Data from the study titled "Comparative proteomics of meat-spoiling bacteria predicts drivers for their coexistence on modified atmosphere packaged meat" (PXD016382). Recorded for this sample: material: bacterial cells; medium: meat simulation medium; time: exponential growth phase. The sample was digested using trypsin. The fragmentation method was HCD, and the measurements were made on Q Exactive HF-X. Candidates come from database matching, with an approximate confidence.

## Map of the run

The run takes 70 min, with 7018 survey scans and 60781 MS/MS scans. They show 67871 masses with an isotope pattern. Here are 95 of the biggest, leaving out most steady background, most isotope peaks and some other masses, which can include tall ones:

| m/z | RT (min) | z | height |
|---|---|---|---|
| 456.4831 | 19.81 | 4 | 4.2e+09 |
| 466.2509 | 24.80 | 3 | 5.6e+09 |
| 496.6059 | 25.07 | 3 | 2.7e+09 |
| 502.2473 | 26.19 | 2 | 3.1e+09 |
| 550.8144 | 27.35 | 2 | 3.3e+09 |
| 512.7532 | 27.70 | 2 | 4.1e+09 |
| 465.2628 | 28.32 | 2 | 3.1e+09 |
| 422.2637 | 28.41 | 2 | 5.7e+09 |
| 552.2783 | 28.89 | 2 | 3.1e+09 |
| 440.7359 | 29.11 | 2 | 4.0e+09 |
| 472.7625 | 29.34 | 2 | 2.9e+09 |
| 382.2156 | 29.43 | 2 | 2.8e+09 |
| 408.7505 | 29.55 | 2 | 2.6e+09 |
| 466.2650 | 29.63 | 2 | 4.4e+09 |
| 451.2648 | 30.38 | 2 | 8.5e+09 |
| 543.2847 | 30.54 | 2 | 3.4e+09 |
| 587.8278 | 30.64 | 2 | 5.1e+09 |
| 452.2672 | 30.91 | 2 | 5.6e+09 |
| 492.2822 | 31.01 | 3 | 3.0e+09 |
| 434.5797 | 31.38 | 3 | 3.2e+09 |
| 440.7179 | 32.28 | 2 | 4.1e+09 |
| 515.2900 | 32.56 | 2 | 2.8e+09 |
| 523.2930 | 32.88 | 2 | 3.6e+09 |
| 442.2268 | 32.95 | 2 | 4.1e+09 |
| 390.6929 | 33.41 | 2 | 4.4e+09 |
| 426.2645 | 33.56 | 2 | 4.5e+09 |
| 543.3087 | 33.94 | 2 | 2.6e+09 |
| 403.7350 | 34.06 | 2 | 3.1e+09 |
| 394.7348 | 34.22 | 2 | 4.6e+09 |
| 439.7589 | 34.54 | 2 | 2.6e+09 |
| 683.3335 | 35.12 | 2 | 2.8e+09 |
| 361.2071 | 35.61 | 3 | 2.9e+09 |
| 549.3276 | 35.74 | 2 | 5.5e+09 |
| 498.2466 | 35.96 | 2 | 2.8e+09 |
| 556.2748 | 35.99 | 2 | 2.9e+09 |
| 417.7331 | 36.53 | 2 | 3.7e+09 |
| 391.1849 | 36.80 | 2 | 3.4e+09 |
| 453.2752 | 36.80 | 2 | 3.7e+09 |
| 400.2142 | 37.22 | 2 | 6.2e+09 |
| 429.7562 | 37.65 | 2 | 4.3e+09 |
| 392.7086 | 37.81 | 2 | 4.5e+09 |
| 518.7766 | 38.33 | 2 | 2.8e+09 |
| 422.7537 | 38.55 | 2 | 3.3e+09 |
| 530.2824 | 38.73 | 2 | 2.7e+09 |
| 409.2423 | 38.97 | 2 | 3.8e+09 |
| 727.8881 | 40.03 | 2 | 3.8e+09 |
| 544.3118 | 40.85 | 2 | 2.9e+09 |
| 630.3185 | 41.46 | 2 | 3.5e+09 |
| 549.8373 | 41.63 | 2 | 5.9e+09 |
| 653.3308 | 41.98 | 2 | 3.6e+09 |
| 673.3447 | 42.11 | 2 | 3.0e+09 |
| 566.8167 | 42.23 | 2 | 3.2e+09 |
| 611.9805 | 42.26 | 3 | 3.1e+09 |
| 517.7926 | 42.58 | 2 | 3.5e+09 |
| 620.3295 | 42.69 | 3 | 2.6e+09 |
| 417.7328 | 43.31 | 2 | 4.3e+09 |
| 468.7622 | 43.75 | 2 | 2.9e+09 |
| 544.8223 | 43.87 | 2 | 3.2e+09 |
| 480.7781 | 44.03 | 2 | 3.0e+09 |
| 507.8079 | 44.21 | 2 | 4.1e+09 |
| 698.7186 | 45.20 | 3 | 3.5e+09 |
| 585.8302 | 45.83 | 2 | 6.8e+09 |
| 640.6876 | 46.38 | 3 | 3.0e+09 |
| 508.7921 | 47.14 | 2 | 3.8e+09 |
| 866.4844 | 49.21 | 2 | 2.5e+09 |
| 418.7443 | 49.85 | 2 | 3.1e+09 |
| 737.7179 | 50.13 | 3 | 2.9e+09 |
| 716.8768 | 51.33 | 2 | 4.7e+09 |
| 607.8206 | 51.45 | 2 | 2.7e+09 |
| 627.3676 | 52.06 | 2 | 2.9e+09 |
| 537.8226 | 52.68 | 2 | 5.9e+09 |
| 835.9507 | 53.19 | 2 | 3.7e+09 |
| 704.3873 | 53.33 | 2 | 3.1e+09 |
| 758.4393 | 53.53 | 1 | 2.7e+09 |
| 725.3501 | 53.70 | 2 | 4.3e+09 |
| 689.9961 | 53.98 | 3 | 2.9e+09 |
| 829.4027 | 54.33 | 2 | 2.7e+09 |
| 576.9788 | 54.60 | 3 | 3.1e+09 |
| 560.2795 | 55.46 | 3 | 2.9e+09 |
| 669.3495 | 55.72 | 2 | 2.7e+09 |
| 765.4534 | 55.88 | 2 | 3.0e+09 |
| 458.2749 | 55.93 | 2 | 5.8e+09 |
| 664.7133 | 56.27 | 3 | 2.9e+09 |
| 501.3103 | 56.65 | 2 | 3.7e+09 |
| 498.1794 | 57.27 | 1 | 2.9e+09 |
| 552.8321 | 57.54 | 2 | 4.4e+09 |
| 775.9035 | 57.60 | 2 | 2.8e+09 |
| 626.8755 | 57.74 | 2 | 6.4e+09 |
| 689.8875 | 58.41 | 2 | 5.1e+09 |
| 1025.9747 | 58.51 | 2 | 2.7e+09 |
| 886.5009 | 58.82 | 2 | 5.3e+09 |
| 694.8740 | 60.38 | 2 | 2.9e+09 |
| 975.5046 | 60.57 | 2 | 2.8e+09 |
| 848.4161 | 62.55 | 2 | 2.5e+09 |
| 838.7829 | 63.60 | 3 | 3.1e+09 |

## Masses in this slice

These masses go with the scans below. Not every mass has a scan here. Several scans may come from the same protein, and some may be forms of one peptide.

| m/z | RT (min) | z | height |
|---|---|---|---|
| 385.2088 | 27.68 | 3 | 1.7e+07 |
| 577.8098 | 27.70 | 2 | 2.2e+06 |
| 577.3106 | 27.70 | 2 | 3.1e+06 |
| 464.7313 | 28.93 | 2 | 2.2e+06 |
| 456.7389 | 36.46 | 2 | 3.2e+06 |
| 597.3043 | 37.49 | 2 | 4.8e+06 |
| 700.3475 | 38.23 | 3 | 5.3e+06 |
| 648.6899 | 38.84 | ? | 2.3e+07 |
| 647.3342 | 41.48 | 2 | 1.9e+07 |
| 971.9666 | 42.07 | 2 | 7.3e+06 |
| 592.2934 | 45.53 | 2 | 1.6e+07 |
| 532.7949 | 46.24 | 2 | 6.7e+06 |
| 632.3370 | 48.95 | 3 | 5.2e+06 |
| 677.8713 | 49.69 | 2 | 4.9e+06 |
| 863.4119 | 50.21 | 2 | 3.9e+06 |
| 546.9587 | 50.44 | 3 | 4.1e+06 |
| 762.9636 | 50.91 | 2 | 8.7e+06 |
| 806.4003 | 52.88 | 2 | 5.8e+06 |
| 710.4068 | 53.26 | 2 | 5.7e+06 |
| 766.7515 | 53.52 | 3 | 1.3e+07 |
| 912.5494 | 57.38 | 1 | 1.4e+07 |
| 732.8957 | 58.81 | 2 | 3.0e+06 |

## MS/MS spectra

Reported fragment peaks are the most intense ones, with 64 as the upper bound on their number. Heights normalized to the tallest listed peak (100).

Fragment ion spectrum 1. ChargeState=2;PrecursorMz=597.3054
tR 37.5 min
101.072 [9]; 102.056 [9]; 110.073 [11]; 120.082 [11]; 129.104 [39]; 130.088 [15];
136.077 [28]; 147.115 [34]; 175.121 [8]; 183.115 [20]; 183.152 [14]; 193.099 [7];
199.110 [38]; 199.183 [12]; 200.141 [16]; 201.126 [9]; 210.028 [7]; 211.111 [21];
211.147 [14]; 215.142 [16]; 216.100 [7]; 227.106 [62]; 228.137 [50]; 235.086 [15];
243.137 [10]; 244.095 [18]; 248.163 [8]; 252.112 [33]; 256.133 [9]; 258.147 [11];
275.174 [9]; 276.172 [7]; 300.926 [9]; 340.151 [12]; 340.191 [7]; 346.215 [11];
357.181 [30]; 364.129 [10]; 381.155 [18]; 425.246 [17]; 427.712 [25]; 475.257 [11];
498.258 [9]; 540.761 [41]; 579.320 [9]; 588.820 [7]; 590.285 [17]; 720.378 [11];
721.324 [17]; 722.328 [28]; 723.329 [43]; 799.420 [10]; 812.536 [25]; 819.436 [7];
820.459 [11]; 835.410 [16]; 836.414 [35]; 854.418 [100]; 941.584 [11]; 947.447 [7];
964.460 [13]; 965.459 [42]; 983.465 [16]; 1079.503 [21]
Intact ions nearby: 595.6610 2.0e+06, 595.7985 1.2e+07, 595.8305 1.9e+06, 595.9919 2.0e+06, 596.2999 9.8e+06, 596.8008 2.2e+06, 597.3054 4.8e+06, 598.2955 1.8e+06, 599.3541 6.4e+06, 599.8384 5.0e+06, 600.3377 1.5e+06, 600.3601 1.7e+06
Peptide call: IPEPMQSTYK
Assignment confidence: confident, 99%
Close rivals: none
Peak labels:
imm(Q)	101.072
imm(E)	102.056
y_1-H2O	129.104
y_1-NH3	130.088
imm(Y)	136.077
y_1	147.115
a_2	183.152
b_2	211.147
b_3	340.191
y_7 2+	427.712
y_4	498.258
y_9 2+	540.761
y_7-H2O	836.414
y_7	854.418
y_8-H2O	965.459
y_8	983.465
Apparently also in the isolation window: LNELMDEAQK (2+, m/z 595.80): b_2 228.137, y_2 275.174, y_3 346.215, b_3 357.181, y_4 475.257, y_5 590.285, y_6 721.324

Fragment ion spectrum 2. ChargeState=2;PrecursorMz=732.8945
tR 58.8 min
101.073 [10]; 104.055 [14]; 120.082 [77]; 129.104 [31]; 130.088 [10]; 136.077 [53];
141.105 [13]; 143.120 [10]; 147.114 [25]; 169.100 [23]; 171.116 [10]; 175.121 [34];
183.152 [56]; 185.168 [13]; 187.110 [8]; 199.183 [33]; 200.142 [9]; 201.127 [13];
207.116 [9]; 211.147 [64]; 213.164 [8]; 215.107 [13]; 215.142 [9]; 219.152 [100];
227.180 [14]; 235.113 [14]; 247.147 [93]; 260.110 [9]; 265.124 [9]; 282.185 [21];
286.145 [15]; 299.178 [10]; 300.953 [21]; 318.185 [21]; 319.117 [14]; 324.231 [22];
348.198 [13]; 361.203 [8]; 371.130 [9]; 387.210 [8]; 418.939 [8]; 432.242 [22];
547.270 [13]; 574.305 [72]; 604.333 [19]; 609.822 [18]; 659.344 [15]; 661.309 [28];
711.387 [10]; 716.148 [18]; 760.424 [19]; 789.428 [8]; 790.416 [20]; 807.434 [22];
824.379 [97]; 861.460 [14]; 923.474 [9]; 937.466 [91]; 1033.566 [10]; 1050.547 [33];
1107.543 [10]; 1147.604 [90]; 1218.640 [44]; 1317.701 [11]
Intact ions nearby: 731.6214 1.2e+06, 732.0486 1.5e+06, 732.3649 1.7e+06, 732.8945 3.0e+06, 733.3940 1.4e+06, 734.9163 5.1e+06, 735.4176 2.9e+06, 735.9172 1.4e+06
Peptide call: FVAPLLYNDAWR
Assignment confidence: confident, 99%
Close rivals: none
Peak labels:
imm(F)	120.082
imm(Y)	136.077
internal-AP-CO	141.105
internal-VA-CO	143.120
internal-AP	169.100
internal-VA	171.116
y_1	175.121
internal-PL-CO	183.152
internal-LL-CO	199.183
internal-PL	211.147
a_2	219.152
internal-LL	227.180
b_2	247.147
internal-APL	282.185
b_3	318.185
internal-PLL	324.231
y_2	361.203
y_3	432.242
y_4	547.270
y_9 2+	574.305
y_10 2+	609.822
y_5	661.309
y_6	824.379
y_7	937.466
y_8	1050.547
y_9	1147.604
y_10	1218.640
y_11	1317.701

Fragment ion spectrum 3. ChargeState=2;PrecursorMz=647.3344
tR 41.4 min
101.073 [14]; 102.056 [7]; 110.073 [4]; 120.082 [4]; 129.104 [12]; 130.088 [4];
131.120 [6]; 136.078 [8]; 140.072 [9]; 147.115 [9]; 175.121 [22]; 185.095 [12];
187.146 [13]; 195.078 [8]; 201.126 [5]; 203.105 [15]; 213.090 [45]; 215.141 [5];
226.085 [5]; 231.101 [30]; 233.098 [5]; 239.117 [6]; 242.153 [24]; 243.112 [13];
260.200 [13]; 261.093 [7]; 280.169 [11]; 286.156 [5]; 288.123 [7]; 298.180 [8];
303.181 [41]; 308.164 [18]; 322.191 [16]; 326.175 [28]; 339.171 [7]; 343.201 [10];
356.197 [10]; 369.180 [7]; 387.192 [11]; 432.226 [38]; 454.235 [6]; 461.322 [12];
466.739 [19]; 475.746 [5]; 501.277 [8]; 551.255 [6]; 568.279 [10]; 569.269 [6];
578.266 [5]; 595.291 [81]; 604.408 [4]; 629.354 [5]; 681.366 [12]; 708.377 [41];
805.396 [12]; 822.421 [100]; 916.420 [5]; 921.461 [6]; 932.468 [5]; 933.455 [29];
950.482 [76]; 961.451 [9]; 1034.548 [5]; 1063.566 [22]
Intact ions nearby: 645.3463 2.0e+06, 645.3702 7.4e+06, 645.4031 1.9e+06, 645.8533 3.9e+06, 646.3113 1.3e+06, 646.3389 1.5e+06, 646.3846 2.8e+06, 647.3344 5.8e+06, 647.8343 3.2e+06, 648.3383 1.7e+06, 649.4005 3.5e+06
Peptide call: ETIQNLYEQR
Assignment confidence: confident, 99%
Close rivals: none
Peak labels:
imm(Q)	101.073
a_1	102.056
imm(Y)	136.078
y_1	175.121
internal-TI-CO	187.146
a_2	203.105
b_2-H2O	213.090
internal-TI	215.141
b_2	231.101
internal-IQ	242.153
internal-QN	243.112
y_2-NH3	286.156
y_2	303.181
b_3-H2O	326.175
internal-TIQ	343.201
internal-IQN	356.197
y_3	432.226
b_4-H2O	454.235
y_7-H2O 2+	466.739
y_7 2+	475.746
b_5-H2O	568.279
b_5-NH3	569.269
y_4-NH3	578.266
y_4	595.291
b_6-H2O	681.366
y_5	708.377
y_6-NH3	805.396
y_6	822.421
y_7-H2O	932.468
y_7-NH3	933.455
y_7	950.482
y_8	1063.566

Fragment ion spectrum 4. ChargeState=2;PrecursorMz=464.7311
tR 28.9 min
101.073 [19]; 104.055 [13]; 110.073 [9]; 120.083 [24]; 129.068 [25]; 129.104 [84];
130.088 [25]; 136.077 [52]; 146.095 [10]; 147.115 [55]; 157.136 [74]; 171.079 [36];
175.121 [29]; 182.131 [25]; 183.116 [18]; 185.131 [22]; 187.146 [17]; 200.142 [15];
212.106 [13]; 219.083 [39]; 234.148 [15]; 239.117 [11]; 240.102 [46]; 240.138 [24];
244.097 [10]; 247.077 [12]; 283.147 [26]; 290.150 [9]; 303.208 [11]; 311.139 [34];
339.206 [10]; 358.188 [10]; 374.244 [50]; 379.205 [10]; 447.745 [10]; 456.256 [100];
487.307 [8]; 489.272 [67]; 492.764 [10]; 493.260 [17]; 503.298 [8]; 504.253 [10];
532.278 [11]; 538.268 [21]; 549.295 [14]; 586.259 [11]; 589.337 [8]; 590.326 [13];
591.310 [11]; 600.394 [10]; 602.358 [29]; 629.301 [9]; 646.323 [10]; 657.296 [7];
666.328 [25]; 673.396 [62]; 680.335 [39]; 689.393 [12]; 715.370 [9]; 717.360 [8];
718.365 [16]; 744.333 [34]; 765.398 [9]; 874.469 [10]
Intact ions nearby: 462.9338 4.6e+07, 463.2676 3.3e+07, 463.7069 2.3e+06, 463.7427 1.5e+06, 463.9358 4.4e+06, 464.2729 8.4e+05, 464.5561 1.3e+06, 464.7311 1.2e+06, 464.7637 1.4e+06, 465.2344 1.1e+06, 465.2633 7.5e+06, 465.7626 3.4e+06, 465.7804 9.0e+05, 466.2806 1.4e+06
Peptide call: ALSAYM(ox)EK
Assignment confidence: confident, 99%
Close rivals: none
Peak labels:
imm(M)	104.055
y_1-H2O	129.104
y_1-NH3	130.088
imm(Y)	136.077
y_1	147.115
a_2	157.136
b_2	185.131
y_4	586.259
y_5	657.296
y_6-CH4SO	680.335
y_6	744.333

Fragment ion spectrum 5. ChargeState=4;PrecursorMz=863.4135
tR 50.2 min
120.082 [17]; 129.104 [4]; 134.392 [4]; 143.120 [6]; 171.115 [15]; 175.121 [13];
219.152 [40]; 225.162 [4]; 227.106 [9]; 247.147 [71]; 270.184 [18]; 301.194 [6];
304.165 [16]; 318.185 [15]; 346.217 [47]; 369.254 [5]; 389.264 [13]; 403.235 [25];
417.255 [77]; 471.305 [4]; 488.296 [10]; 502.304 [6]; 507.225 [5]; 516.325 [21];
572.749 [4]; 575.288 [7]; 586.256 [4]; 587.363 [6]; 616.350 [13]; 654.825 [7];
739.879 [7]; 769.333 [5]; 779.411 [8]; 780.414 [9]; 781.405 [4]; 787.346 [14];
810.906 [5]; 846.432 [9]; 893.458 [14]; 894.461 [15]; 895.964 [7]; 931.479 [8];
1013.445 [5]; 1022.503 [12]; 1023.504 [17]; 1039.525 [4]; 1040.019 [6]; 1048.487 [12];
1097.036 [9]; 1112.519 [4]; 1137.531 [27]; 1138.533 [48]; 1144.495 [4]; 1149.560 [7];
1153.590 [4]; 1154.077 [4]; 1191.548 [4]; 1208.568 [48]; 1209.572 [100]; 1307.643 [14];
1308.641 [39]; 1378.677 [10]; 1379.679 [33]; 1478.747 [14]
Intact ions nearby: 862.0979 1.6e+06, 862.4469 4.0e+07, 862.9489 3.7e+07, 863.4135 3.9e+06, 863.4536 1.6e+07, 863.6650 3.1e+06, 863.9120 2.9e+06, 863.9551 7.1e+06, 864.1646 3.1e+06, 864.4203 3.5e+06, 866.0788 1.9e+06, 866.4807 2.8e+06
Peptide call: SAHDFTQPEMLDSEAVATETIKPEMTESQAR with an M+1 precursor
Assignment confidence: fairly confident, 90%
Close rivals: none
Peak labels:
imm(F)	120.082
y_1	175.121
b_9 2+	507.225
b_10 2+	572.749
b_7-H2O	769.333
b_7	787.346
y_14 2+	810.906
y_15 2+	846.432
y_16 2+	895.964
y_17 2+	931.479
b_9	1013.445
y_19 2+	1039.525
y_19 2+ M+1	1040.019
y_9	1048.487
y_20 2+	1097.036
b_21 2+	1137.531
b_10	1144.495
y_21 2+	1153.590

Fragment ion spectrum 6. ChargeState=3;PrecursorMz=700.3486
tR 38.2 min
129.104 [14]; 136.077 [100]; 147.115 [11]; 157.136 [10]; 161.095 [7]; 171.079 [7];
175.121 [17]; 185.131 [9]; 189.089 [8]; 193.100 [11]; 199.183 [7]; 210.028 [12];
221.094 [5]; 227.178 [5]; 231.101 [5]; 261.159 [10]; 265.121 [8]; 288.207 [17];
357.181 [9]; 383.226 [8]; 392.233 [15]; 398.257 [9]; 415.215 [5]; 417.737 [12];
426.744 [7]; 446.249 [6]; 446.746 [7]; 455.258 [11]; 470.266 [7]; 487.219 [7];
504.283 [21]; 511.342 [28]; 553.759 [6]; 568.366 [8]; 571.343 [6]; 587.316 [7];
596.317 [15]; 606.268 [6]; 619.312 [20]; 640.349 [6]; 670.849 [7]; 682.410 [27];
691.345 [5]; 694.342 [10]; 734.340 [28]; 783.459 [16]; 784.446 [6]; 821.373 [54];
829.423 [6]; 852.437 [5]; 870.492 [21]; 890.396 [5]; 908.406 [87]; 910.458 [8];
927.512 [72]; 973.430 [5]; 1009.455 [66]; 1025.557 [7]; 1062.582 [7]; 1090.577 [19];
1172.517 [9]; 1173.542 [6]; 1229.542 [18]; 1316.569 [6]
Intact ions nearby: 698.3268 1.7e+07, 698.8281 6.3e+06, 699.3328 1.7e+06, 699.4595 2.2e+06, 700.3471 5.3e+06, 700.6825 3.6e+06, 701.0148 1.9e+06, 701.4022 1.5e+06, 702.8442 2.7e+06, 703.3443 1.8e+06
Peptide call: RQLIGNTSGYTSSDDSELR
Assignment confidence: confident, 99%
Close rivals: none
Peak labels:
imm(Y)	136.077
internal-TS-CO	161.095
internal-TS-H2O	171.079
y_1	175.121
internal-TS	189.089
internal-GY-CO	193.100
internal-LI-CO	199.183
internal-GY	221.094
internal-LI	227.178
internal-YT	265.121
y_2	288.207
b_7-H2O 2+	383.226
b_7 2+	392.233
b_3	398.257
b_8-H2O 2+	426.744
b_9-H2O 2+	455.258
y_4	504.283
b_4	511.342
b_5	568.366
b_11-H2O 2+	587.316
b_11 2+	596.317
y_11-H2O 2+	606.268
y_5	619.312
b_6	682.410
prec-H2O 3+	694.342
y_6	734.340
b_7	783.459
y_7	821.373
b_8	870.492
y_8-H2O	890.396
y_8	908.406
b_9	927.512
y_9	1009.455
a_10	1062.582
b_10	1090.577
y_10	1172.517
y_11	1229.542
y_12	1316.569

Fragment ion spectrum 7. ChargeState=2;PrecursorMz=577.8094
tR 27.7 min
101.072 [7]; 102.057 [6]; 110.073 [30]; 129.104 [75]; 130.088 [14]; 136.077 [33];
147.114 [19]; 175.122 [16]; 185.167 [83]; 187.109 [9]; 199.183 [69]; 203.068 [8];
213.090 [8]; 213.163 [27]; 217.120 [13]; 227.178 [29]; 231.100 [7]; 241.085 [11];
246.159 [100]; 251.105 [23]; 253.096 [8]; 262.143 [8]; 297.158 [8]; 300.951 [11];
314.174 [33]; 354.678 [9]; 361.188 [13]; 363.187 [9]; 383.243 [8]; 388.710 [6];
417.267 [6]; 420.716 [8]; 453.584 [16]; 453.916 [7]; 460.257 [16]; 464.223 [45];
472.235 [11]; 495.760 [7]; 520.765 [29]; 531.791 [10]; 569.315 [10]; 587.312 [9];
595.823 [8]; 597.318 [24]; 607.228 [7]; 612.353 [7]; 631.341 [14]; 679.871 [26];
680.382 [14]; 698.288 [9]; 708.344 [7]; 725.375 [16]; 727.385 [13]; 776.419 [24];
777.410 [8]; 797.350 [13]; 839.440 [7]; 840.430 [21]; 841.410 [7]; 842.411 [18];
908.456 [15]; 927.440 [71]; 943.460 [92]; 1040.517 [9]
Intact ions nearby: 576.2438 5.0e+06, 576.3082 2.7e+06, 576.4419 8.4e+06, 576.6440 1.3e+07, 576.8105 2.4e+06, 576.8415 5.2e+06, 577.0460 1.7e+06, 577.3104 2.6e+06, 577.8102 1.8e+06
Peptide call: ILSDQHVDAR with an M+1 precursor
Assignment confidence: confident, 99%
Close rivals: none
Peak labels:
imm(Q)	101.072
imm(H)	110.073
y_1	175.122
a_2	199.183
b_2	227.178
y_2	246.159
y_6-NH3 2+	354.678
y_3	361.188
b_7-NH3 2+	388.710
y_4	460.257
y_8 2+	464.223
y_9 2+	520.765
y_5	597.318
y_6	725.375
b_8	908.456
y_8	927.440
y_9	1040.517

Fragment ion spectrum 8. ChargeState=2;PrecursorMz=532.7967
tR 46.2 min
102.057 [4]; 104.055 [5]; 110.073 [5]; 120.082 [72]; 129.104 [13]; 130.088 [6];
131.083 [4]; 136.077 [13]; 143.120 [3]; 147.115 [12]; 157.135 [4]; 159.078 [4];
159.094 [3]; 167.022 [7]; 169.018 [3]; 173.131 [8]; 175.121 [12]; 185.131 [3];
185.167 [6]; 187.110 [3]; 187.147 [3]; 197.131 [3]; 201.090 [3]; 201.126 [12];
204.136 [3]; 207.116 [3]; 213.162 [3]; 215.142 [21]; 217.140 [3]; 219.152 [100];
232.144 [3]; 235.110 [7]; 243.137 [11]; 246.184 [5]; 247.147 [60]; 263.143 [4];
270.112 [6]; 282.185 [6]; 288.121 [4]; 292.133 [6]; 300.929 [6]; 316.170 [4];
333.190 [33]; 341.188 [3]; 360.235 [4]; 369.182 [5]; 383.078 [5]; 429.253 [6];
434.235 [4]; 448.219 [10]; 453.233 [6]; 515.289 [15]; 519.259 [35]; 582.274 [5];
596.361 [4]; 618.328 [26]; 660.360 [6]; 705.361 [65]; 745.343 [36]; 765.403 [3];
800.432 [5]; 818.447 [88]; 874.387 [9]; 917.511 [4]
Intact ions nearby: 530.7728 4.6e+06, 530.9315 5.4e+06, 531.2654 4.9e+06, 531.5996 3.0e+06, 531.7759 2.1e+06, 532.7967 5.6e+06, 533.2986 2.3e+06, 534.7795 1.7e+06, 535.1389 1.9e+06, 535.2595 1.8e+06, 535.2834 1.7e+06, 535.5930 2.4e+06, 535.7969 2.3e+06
Peptide call: FVLSVADTGR
Assignment confidence: confident, 99%
Close rivals: none
Peak labels:
imm(F)	120.082
internal-TG-CO	131.083
internal-TG	159.078
internal-LS-CO	173.131
y_1	175.121
internal-VL-CO	185.167
internal-SV	187.110
internal-LS	201.126
internal-VL	213.162
a_2	219.152
y_2	232.144
b_2	247.147
internal-ADT-H2O	270.112
internal-ADT	288.121
y_3	333.190
b_3	360.235
b_4-H2O	429.253
y_4	448.219
y_5	519.259
y_6	618.328
y_7	705.361
y_8-H2O	800.432
y_8	818.447
y_9	917.511

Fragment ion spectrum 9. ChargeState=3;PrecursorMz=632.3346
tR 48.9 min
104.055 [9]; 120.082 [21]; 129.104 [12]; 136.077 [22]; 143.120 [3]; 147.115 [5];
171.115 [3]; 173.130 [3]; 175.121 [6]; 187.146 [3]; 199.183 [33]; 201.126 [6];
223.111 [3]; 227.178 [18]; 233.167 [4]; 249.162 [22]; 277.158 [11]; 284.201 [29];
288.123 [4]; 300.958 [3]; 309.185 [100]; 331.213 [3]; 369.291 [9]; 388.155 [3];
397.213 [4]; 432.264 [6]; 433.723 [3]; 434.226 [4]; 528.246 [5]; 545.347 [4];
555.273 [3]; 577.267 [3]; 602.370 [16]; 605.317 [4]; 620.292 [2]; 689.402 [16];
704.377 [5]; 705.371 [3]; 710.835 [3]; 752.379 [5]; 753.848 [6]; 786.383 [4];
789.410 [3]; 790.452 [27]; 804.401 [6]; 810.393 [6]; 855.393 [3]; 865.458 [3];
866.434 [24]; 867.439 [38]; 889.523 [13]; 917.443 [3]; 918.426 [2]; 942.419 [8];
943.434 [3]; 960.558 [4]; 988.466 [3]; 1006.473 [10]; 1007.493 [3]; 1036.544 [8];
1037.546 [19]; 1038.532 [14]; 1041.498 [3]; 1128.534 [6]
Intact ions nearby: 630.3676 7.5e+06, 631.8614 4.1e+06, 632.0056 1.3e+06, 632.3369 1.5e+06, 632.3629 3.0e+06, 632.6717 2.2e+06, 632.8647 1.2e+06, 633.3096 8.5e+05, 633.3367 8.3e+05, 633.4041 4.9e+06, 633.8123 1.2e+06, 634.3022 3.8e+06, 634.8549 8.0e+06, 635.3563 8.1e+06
Peptide call: ETKPSFNMAVTSGLTGVR
Assignment confidence: fairly confident, 95%
Close rivals: none
Peak labels:
imm(M)	104.055
imm(F)	120.082
y_1	175.121
y_3	331.213
y_4	432.264
y_5	545.347
y_6	602.370
y_7	689.402
b_7-H2O	786.383
y_8	790.452
b_7	804.401
y_9	889.523
y_10	960.558
b_9-H2O	988.466
b_9	1006.473

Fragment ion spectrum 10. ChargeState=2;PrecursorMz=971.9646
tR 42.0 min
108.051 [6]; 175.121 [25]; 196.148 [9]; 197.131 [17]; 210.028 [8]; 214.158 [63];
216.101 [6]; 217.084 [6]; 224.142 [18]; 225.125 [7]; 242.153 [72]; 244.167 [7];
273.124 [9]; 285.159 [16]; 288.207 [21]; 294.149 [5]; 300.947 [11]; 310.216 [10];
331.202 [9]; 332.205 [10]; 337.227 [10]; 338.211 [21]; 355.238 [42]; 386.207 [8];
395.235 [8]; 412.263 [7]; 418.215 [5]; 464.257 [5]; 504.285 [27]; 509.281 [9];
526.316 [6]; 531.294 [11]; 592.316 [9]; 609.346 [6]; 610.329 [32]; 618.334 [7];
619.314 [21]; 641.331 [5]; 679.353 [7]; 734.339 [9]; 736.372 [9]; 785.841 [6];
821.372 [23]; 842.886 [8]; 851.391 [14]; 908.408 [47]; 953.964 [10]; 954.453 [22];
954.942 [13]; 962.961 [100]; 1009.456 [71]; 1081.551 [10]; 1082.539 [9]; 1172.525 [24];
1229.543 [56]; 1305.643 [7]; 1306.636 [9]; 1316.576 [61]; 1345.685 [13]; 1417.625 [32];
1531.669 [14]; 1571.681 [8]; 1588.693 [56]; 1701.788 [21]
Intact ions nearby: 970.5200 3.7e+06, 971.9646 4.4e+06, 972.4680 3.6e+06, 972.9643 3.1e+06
Compared with scan 6, this peptide measures about 156.11 Da lighter. Recurring here: scan 6's y_5, y_6, y_7, y_8, y_9, y_10, y_11 and y_12. Shifted by that mass: scan 6's b_3 to 242.153 (b_2 here), b_4 to 355.238 (b_3 here), b_5 to 412.263 (b_4 here).
Peptide call: QLIGNTSGYTSSDDSELR
Assignment confidence: confident, 99%
Close rivals: none
Peak labels:
y_1	175.121
a_2	214.158
internal-NT	216.101
internal-SE	217.084
b_2-H2O	224.142
b_2-NH3	225.125
b_2	242.153
internal-GNT	273.124
internal-IGN	285.159
y_2	288.207
b_3-H2O	337.227
b_3-NH3	338.211
b_3	355.238
internal-IGNT	386.207
b_4-NH3	395.235
b_4	412.263
y_4	504.285
b_5-NH3	509.281
b_6-H2O	609.346
b_6-NH3	610.329
y_5	619.314
y_6	734.339
y_15-H2O 2+	785.841
y_7	821.372
y_16-NH3 2+	842.886
y_16 2+	851.391
y_8	908.408
prec-H2O 2+	962.961
y_9	1009.456
y_10	1172.525
y_11	1229.543
y_12	1316.576
y_13	1417.625
y_14	1531.669
y_15	1588.693
y_16	1701.788

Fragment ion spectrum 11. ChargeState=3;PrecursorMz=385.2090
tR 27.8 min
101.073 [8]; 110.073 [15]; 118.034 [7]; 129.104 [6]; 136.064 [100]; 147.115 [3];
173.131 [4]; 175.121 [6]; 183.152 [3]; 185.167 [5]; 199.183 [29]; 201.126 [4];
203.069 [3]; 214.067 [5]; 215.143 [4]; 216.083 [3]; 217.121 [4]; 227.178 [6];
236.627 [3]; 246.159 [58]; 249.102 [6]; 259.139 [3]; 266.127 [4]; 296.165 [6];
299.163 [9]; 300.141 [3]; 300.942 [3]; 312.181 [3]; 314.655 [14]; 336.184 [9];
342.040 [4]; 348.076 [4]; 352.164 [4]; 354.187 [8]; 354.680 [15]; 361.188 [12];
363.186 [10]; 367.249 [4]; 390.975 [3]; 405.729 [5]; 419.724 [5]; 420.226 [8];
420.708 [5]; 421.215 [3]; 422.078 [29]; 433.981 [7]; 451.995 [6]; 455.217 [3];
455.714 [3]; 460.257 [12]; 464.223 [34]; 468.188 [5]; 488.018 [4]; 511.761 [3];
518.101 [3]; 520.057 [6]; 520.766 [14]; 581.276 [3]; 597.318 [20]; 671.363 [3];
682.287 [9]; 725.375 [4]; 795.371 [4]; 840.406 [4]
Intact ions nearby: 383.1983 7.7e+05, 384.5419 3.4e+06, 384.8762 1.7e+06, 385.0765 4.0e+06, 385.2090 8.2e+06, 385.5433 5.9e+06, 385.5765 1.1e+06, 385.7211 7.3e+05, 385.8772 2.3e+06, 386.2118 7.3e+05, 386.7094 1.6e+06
Peptide call: ILSDQHVDAR
Assignment confidence: confident, 99%
Close rivals: none
Peak labels:
imm(Q)	101.073
imm(H)	110.073
internal-LS-CO	173.131
y_1	175.121
a_2	199.183
internal-LS	201.126
internal-SD	203.069
b_2	227.178
y_2	246.159
internal-QH	266.127
y_5 2+	299.163
internal-HVD	352.164
y_6-H2O 2+	354.187
y_6-NH3 2+	354.680
y_3	361.188
y_7 2+	420.708
y_8-H2O 2+	455.217
y_8-NH3 2+	455.714
y_4	460.257
y_8 2+	464.223
internal-SDQH	468.188
y_9-H2O 2+	511.761
y_9 2+	520.766
y_5	597.318
y_6	725.375
y_7	840.406

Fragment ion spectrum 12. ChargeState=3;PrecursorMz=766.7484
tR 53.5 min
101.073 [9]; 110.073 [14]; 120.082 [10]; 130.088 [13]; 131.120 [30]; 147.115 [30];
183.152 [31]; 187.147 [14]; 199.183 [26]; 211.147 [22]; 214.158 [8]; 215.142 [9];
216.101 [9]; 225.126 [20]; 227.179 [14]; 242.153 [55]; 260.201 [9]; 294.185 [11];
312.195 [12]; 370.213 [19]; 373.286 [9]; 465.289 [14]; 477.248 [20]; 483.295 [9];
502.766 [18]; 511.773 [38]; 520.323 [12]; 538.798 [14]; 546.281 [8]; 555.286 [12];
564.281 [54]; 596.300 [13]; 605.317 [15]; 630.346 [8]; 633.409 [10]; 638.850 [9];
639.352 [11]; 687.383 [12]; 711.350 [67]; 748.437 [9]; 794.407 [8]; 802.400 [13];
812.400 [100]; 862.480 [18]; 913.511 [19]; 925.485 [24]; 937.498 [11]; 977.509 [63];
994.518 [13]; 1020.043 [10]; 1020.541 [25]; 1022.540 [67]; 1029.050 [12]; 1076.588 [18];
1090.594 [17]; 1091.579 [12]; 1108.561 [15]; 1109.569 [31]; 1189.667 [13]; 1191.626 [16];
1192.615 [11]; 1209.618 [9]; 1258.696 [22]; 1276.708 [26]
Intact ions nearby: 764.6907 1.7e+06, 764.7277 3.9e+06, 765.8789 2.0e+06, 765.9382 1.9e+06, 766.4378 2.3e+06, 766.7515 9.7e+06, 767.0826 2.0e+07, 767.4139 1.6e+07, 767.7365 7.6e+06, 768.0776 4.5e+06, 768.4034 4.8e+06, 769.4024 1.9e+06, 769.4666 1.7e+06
Peptide call: LQQLLVHEDISPLTFSSQSR
Assignment confidence: confident, 99%
Close rivals: none
Peak labels:
imm(Q)	101.073
imm(H)	110.073
imm(F)	120.082
internal-PL-CO	183.152
internal-LT-CO	187.147
internal-PL	211.147
a_2	214.158
internal-LT	215.142
internal-SQ	216.101
b_2-NH3	225.126
b_2	242.153
internal-PLT-H2O	294.185
internal-PLT	312.195
b_3	370.213
b_4-H2O	465.289
y_4	477.248
b_4	483.295
y_9-H2O 2+	502.766
y_9 2+	511.773
b_9 2+	538.798
y_10-H2O 2+	546.281
y_10 2+	555.286
y_5	564.281
b_11-NH3 2+	630.346
b_11 2+	638.850
b_11 2+ M+1	639.352
b_12 2+	687.383
y_6	711.350
y_14 2+	802.400
y_7	812.400
y_8	925.485
y_18-H2O 2+	1020.043
y_18-NH3 2+	1020.541
y_9	1022.540
y_18 2+	1029.050
b_9	1076.588
y_10	1109.569
b_10	1189.667
b_11-H2O	1258.696
b_11	1276.708
Apparently also in the isolation window: IITHPNFNGNTLDNDIM(ox)LIK (3+, m/z 767.07): y_1 147.115, b_2 227.179, y_2 260.201, y_3 373.286, y_4 520.323, y_5 633.409, y_6 748.437, y_7 862.480, b_8 937.498, y_8 977.509, b_9 994.518, y_9 1090.594, b_10 1108.561, b_11 1209.618

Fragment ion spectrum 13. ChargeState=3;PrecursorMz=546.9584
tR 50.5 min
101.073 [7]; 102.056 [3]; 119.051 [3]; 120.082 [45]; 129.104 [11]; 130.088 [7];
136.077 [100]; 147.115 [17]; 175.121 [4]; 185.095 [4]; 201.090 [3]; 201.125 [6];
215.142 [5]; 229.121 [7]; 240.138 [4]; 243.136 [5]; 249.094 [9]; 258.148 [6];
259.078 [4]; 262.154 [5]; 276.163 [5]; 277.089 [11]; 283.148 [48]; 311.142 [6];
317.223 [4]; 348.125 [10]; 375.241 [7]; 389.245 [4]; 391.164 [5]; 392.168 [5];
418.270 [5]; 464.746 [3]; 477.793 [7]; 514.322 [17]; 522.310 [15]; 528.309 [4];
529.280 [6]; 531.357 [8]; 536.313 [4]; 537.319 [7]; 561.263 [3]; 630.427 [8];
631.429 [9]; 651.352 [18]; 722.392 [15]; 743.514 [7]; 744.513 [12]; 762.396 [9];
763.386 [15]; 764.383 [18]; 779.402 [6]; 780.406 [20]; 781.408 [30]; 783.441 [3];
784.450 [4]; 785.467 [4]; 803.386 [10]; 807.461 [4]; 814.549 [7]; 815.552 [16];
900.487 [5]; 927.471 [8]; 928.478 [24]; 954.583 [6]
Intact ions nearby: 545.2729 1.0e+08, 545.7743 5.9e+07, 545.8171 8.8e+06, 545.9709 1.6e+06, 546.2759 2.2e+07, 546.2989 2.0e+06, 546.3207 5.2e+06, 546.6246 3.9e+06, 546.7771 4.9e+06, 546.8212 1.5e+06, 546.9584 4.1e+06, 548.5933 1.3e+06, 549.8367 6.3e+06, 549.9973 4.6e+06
Peptide call: IEKESTDIAEFLSR with an M+1 precursor
Assignment confidence: confident, 98%
Close rivals: none
Peak labels:
imm(E)	102.056
imm(F)	120.082
y_1	175.121
a_2	215.142
b_2	243.136
y_2	262.154
y_3	375.241
y_4	522.310
y_5	651.352
y_6	722.392
b_7	803.386

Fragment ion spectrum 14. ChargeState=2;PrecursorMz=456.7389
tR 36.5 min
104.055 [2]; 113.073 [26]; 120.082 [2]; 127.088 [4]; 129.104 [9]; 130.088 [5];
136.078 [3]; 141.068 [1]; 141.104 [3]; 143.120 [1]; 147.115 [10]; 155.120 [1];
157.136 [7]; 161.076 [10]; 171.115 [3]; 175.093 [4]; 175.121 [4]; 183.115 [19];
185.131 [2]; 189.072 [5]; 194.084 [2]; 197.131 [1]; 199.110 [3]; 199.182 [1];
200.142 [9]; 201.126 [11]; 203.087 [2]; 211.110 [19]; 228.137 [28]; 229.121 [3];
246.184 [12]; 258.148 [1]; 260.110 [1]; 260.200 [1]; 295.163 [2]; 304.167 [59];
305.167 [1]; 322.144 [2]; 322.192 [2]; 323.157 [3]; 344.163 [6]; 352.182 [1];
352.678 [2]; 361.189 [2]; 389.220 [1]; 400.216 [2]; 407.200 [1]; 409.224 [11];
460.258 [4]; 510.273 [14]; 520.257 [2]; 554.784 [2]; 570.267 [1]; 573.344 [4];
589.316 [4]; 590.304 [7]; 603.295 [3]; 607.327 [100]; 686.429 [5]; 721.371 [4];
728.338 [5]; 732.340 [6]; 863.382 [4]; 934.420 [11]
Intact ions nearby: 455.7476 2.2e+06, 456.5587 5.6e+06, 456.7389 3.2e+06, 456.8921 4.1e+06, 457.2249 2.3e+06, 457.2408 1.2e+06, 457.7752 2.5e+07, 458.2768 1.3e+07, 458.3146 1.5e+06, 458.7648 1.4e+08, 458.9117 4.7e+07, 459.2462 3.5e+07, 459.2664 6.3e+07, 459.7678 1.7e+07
Relative to scan 4, the neutral mass is about 15.98 Da lighter. Shared peaks include that scan's b_2 and y_1. Moved by the same mass: that scan's y_4 to 570.267, y_6 to 728.338.
Peptide call: ALSAYMEK
Assignment confidence: fairly confident, 90%
Close rivals: none
Peak labels:
imm(M)	104.055
y_1-H2O	129.104
y_1-NH3	130.088
imm(Y)	136.078
y_1	147.115
a_2	157.136
b_2	185.131
y_2-H2O	258.148
y_3	407.200
y_4	570.267
y_6	728.338

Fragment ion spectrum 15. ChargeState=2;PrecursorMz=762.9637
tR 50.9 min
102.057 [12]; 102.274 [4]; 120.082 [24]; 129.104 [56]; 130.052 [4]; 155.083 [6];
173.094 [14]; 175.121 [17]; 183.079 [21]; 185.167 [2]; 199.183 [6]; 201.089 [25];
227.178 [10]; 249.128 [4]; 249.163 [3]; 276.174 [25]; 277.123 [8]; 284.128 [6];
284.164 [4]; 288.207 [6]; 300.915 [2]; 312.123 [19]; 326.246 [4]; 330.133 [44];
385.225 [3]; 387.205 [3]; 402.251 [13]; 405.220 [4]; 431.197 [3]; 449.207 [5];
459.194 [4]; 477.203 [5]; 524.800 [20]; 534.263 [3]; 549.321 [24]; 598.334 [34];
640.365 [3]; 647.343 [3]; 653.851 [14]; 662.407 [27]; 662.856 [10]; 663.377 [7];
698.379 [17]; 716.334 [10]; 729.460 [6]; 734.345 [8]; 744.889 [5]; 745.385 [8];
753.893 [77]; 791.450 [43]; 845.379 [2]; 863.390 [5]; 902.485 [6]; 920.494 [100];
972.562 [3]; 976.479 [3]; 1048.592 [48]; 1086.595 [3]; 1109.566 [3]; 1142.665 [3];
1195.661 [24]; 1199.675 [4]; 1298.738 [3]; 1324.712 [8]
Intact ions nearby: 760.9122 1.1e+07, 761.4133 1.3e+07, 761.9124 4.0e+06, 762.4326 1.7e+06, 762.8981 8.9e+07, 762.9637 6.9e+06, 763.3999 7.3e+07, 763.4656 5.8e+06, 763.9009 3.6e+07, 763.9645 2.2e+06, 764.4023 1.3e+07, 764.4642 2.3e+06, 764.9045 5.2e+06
Peptide call: IIVLDNQPTGTIIK
Assignment confidence: doubtful, 30%
Close rivals: none
Peak labels:
y_1-H2O	129.104
a_2	199.183
b_2	227.178
b_3	326.246
y_7	729.460
y_10	1086.595
y_11	1199.675
y_12	1298.738
Apparently also in the isolation window: EAEFKEELFNLR (2+, m/z 762.90): y_1 175.121, b_2 201.089, y_2 288.207, b_3 330.133, y_3 402.251, b_4 477.203, y_4 549.321, y_5 662.407, b_6 734.345, y_6 791.450, b_7 863.390, y_7 920.494, b_8 976.479, y_8 1048.592, y_9 1195.661, y_10 1324.712

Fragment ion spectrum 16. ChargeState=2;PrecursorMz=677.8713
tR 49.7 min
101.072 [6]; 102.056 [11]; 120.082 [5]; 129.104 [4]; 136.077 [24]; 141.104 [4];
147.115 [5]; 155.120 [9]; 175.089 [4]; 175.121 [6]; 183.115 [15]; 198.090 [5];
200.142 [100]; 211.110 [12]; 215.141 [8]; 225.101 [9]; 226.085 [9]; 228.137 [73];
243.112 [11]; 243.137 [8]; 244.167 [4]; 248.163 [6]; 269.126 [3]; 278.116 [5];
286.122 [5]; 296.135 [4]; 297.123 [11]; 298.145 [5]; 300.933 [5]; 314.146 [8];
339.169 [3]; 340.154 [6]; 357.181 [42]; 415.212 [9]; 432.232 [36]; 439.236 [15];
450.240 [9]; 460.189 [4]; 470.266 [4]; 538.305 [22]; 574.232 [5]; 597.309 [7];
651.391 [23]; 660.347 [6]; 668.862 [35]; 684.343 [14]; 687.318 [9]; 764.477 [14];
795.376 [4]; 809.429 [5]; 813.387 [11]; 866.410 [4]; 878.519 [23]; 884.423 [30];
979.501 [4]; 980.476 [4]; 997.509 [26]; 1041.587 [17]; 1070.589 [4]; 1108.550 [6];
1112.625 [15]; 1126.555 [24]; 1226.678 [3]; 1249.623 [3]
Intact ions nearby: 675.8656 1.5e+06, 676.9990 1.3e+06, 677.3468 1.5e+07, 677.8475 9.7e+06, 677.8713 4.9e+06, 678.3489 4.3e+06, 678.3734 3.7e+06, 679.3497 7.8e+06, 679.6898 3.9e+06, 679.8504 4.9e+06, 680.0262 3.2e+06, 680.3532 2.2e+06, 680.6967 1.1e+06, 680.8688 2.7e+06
Peptide call: QNAYNLIVTYR
Assignment confidence: confident, 99%
Close rivals: none
Peak labels:
a_1	101.072
imm(Y)	136.077
y_1	175.121
b_2-H2O	225.101
b_2-NH3	226.085
b_2	243.112
b_3-NH3	297.123
y_3	439.236
b_4-NH3	460.189
y_4	538.305
b_5-NH3	574.232
y_5	651.391
prec-H2O 2+	668.862
b_6-NH3	687.318
y_6	764.477
y_7	878.519
y_8	1041.587
y_9	1112.625
y_10	1226.678

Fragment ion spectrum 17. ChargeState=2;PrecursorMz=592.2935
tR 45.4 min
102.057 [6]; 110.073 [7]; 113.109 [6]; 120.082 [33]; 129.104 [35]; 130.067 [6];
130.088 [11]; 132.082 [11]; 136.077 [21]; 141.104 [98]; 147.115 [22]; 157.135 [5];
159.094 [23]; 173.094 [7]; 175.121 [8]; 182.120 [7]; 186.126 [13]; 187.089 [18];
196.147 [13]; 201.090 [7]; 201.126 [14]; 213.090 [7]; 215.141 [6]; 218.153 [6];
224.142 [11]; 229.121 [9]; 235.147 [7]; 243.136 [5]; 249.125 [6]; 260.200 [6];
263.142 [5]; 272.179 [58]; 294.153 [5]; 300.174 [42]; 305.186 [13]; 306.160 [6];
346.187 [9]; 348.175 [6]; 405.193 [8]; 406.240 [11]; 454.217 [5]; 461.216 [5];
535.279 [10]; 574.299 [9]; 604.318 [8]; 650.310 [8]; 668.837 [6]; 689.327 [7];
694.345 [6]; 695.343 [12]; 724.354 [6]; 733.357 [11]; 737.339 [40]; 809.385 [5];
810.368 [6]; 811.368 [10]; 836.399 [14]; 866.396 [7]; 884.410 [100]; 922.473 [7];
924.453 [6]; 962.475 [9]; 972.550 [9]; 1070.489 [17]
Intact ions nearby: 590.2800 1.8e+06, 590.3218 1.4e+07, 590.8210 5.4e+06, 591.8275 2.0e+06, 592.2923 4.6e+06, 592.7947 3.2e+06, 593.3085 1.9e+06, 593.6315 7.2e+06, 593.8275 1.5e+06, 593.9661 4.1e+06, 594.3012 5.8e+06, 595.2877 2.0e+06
Peptide call: IWFSDETSAK
Assignment confidence: confident, 99%
Close rivals: none
Peak labels:
imm(E)	102.057
imm(F)	120.082
y_1-H2O	129.104
y_1-NH3	130.088
y_1	147.115
imm(W)	159.094
y_2-NH3	201.126
y_2	218.153
a_2	272.179
b_2	300.174
y_3	305.186
y_5	535.279
y_6	650.310
y_7	737.339
y_8-H2O	866.396
y_8	884.410
y_9	1070.489

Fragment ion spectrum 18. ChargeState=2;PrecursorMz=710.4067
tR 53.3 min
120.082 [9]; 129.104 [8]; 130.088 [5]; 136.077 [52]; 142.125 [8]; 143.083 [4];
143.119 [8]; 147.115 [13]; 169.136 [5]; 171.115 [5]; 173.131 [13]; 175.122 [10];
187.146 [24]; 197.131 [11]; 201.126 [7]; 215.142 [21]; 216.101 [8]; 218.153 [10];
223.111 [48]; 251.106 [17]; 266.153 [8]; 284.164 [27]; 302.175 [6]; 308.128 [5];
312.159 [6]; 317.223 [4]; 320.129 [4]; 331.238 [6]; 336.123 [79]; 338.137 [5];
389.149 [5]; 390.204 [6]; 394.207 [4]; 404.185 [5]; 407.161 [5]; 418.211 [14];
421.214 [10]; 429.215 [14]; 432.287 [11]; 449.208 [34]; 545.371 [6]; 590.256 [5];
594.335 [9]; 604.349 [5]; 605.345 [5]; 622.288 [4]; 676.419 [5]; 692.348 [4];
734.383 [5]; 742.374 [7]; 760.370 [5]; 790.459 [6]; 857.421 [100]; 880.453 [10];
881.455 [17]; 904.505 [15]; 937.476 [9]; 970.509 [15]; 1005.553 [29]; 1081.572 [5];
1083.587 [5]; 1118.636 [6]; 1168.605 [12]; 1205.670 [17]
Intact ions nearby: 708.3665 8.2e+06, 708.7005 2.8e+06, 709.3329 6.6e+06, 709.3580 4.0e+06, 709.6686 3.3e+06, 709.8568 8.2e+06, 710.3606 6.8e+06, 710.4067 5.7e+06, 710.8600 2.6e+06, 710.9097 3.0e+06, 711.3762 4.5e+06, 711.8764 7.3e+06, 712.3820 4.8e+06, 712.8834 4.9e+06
Peptide call: LTSLTNNMLTLAK
Assignment confidence: confident, 99%
Close rivals: none
Peak labels:
y_1-H2O	129.104
y_1-NH3	130.088
y_1	147.115
a_2	187.146
b_2-H2O	197.131
y_2-NH3	201.126
b_2	215.142
internal-TN	216.101
y_2	218.153
b_3-H2O	284.164
b_3	302.175
y_3	331.238
y_4	432.287
y_5	545.371
y_11-H2O 2+	594.335
y_6	676.419
y_7	790.459
b_8-H2O	857.421
y_8	904.505
b_9-H2O	970.509
y_9	1005.553
y_10	1118.636
y_11	1205.670

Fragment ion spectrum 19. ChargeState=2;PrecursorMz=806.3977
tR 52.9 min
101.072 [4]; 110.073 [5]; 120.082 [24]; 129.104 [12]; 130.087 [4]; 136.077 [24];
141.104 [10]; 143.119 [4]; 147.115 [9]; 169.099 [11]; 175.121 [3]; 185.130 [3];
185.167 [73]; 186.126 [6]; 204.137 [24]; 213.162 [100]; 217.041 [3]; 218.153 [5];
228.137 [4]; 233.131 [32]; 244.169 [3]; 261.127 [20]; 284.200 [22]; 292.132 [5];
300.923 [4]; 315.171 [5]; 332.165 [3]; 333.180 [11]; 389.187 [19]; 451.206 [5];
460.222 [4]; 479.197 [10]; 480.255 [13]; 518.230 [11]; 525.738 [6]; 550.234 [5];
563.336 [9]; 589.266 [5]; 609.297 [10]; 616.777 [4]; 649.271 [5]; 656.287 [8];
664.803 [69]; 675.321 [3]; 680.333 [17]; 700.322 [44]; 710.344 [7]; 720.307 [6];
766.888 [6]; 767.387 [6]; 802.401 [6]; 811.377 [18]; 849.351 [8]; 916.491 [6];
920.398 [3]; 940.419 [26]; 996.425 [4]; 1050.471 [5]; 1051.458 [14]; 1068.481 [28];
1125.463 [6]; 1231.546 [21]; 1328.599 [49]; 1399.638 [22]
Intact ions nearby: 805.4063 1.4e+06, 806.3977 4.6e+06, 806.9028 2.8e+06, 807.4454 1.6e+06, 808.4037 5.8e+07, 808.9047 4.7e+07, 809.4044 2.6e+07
Peptide call: IVAPYQEMAEFEGK
Assignment confidence: confident, 99%
Close rivals: none
Peak labels:
imm(Q)	101.072
imm(F)	120.082
y_1-H2O	129.104
y_1-NH3	130.087
imm(Y)	136.077
internal-AP-CO	141.104
y_1	147.115
internal-AP	169.099
a_2	185.167
y_2-H2O	186.126
y_2	204.137
b_2	213.162
internal-PY-CO	233.131
internal-PY	261.127
b_3	284.200
internal-YQ	292.132
y_3-H2O	315.171
internal-APY	332.165
y_3	333.180
internal-PYQ	389.187
internal-APYQ	460.222
y_4	480.255
internal-PYQE	518.230
y_9-H2O 2+	525.738
y_5	609.297
internal-PYQEM	649.271
y_11-NH3 2+	656.287
y_11 2+	664.803
y_6	680.333
y_12 2+	700.322
internal-PYQEMA	720.307
y_7	811.377
y_8	940.419
y_9-H2O	1050.471
y_9-NH3	1051.458
y_9	1068.481
y_10	1231.546
y_11	1328.599
y_12	1399.638

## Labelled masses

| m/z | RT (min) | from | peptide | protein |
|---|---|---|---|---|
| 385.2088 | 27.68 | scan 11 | ILSDQHVDAR | Na+/H+ antiporter (A0AB35FXX4) |
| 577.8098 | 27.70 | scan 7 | ILSDQHVDAR with an M+1 precursor | Na+/H+ antiporter (A0AB35FXX4) |
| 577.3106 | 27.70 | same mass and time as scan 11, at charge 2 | ILSDQHVDAR | Na+/H+ antiporter (A0AB35FXX4) |
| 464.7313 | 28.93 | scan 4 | ALSAYM(ox)EK | Na+/H+ antiporter (A0AB35FXX4) |
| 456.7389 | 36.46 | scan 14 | ALSAYMEK | Na+/H+ antiporter (A0AB35FXX4) |
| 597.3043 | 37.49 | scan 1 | IPEPMQSTYK | histidine kinase (A0AB35G1C1) |
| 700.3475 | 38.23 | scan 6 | RQLIGNTSGYTSSDDSELR | Na+/H+ antiporter (A0AB35FXX4) |
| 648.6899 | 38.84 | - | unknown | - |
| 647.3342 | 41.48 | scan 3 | ETIQNLYEQR | Na+/H+ antiporter (A0AB35FXX4) |
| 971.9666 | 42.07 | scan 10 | QLIGNTSGYTSSDDSELR | Na+/H+ antiporter (A0AB35FXX4) |
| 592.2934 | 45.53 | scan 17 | IWFSDETSAK | Na+/H+ antiporter (A0AB35FXX4) |
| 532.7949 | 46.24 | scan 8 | FVLSVADTGR | histidine kinase (A0AB35G1C1) |
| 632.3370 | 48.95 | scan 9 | ETKPSFNMAVTSGLTGVR | Na+/H+ antiporter (A0AB35FXX4) |
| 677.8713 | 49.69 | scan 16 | QNAYNLIVTYR | Na+/H+ antiporter (A0AB35FXX4) |
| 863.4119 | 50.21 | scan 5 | SAHDFTQPEMLDSEAVATETIKPEMTESQAR with an M+1 precursor | Na+/H+ antiporter (A0AB35FXX4) |
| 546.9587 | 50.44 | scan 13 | IEKESTDIAEFLSR with an M+1 precursor | histidine kinase (A0AB35G1C1) |
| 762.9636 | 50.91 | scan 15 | IIVLDNQPTGTIIK (only a guess) | histidine kinase (A0AB35G1C1), if the peptide is right |
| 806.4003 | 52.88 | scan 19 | IVAPYQEMAEFEGK | histidine kinase (A0AB35G1C1) |
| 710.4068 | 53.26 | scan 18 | LTSLTNNMLTLAK | histidine kinase (A0AB35G1C1) |
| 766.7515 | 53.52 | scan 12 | LQQLLVHEDISPLTFSSQSR | Na+/H+ antiporter (A0AB35FXX4) |
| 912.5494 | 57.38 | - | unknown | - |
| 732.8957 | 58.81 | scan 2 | FVAPLLYNDAWR | Na+/H+ antiporter (A0AB35FXX4) |

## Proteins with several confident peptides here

- Scans 1, 8, 13, 18 and 19: 5 peptides of histidine kinase (KII88_08835, A0AB35G1C1). These scans cover residues 98-107, 256-268, 276-303 and 354-363 of its 427 residues. Scan 15 may belong here too.
- Scans 2, 3, 4, 5, 6, 7, 9, 10, 11, 12, 14, 16 and 17: 11 peptides of Na+/H+ antiporter (KII88_03005, A0AB35FXX4). These scans cover residues 59-70, 254-263, 344-361, 415-445, 484-502, 513-532, 567-576, 595-602, 615-625 and 660-669 of its 697 residues.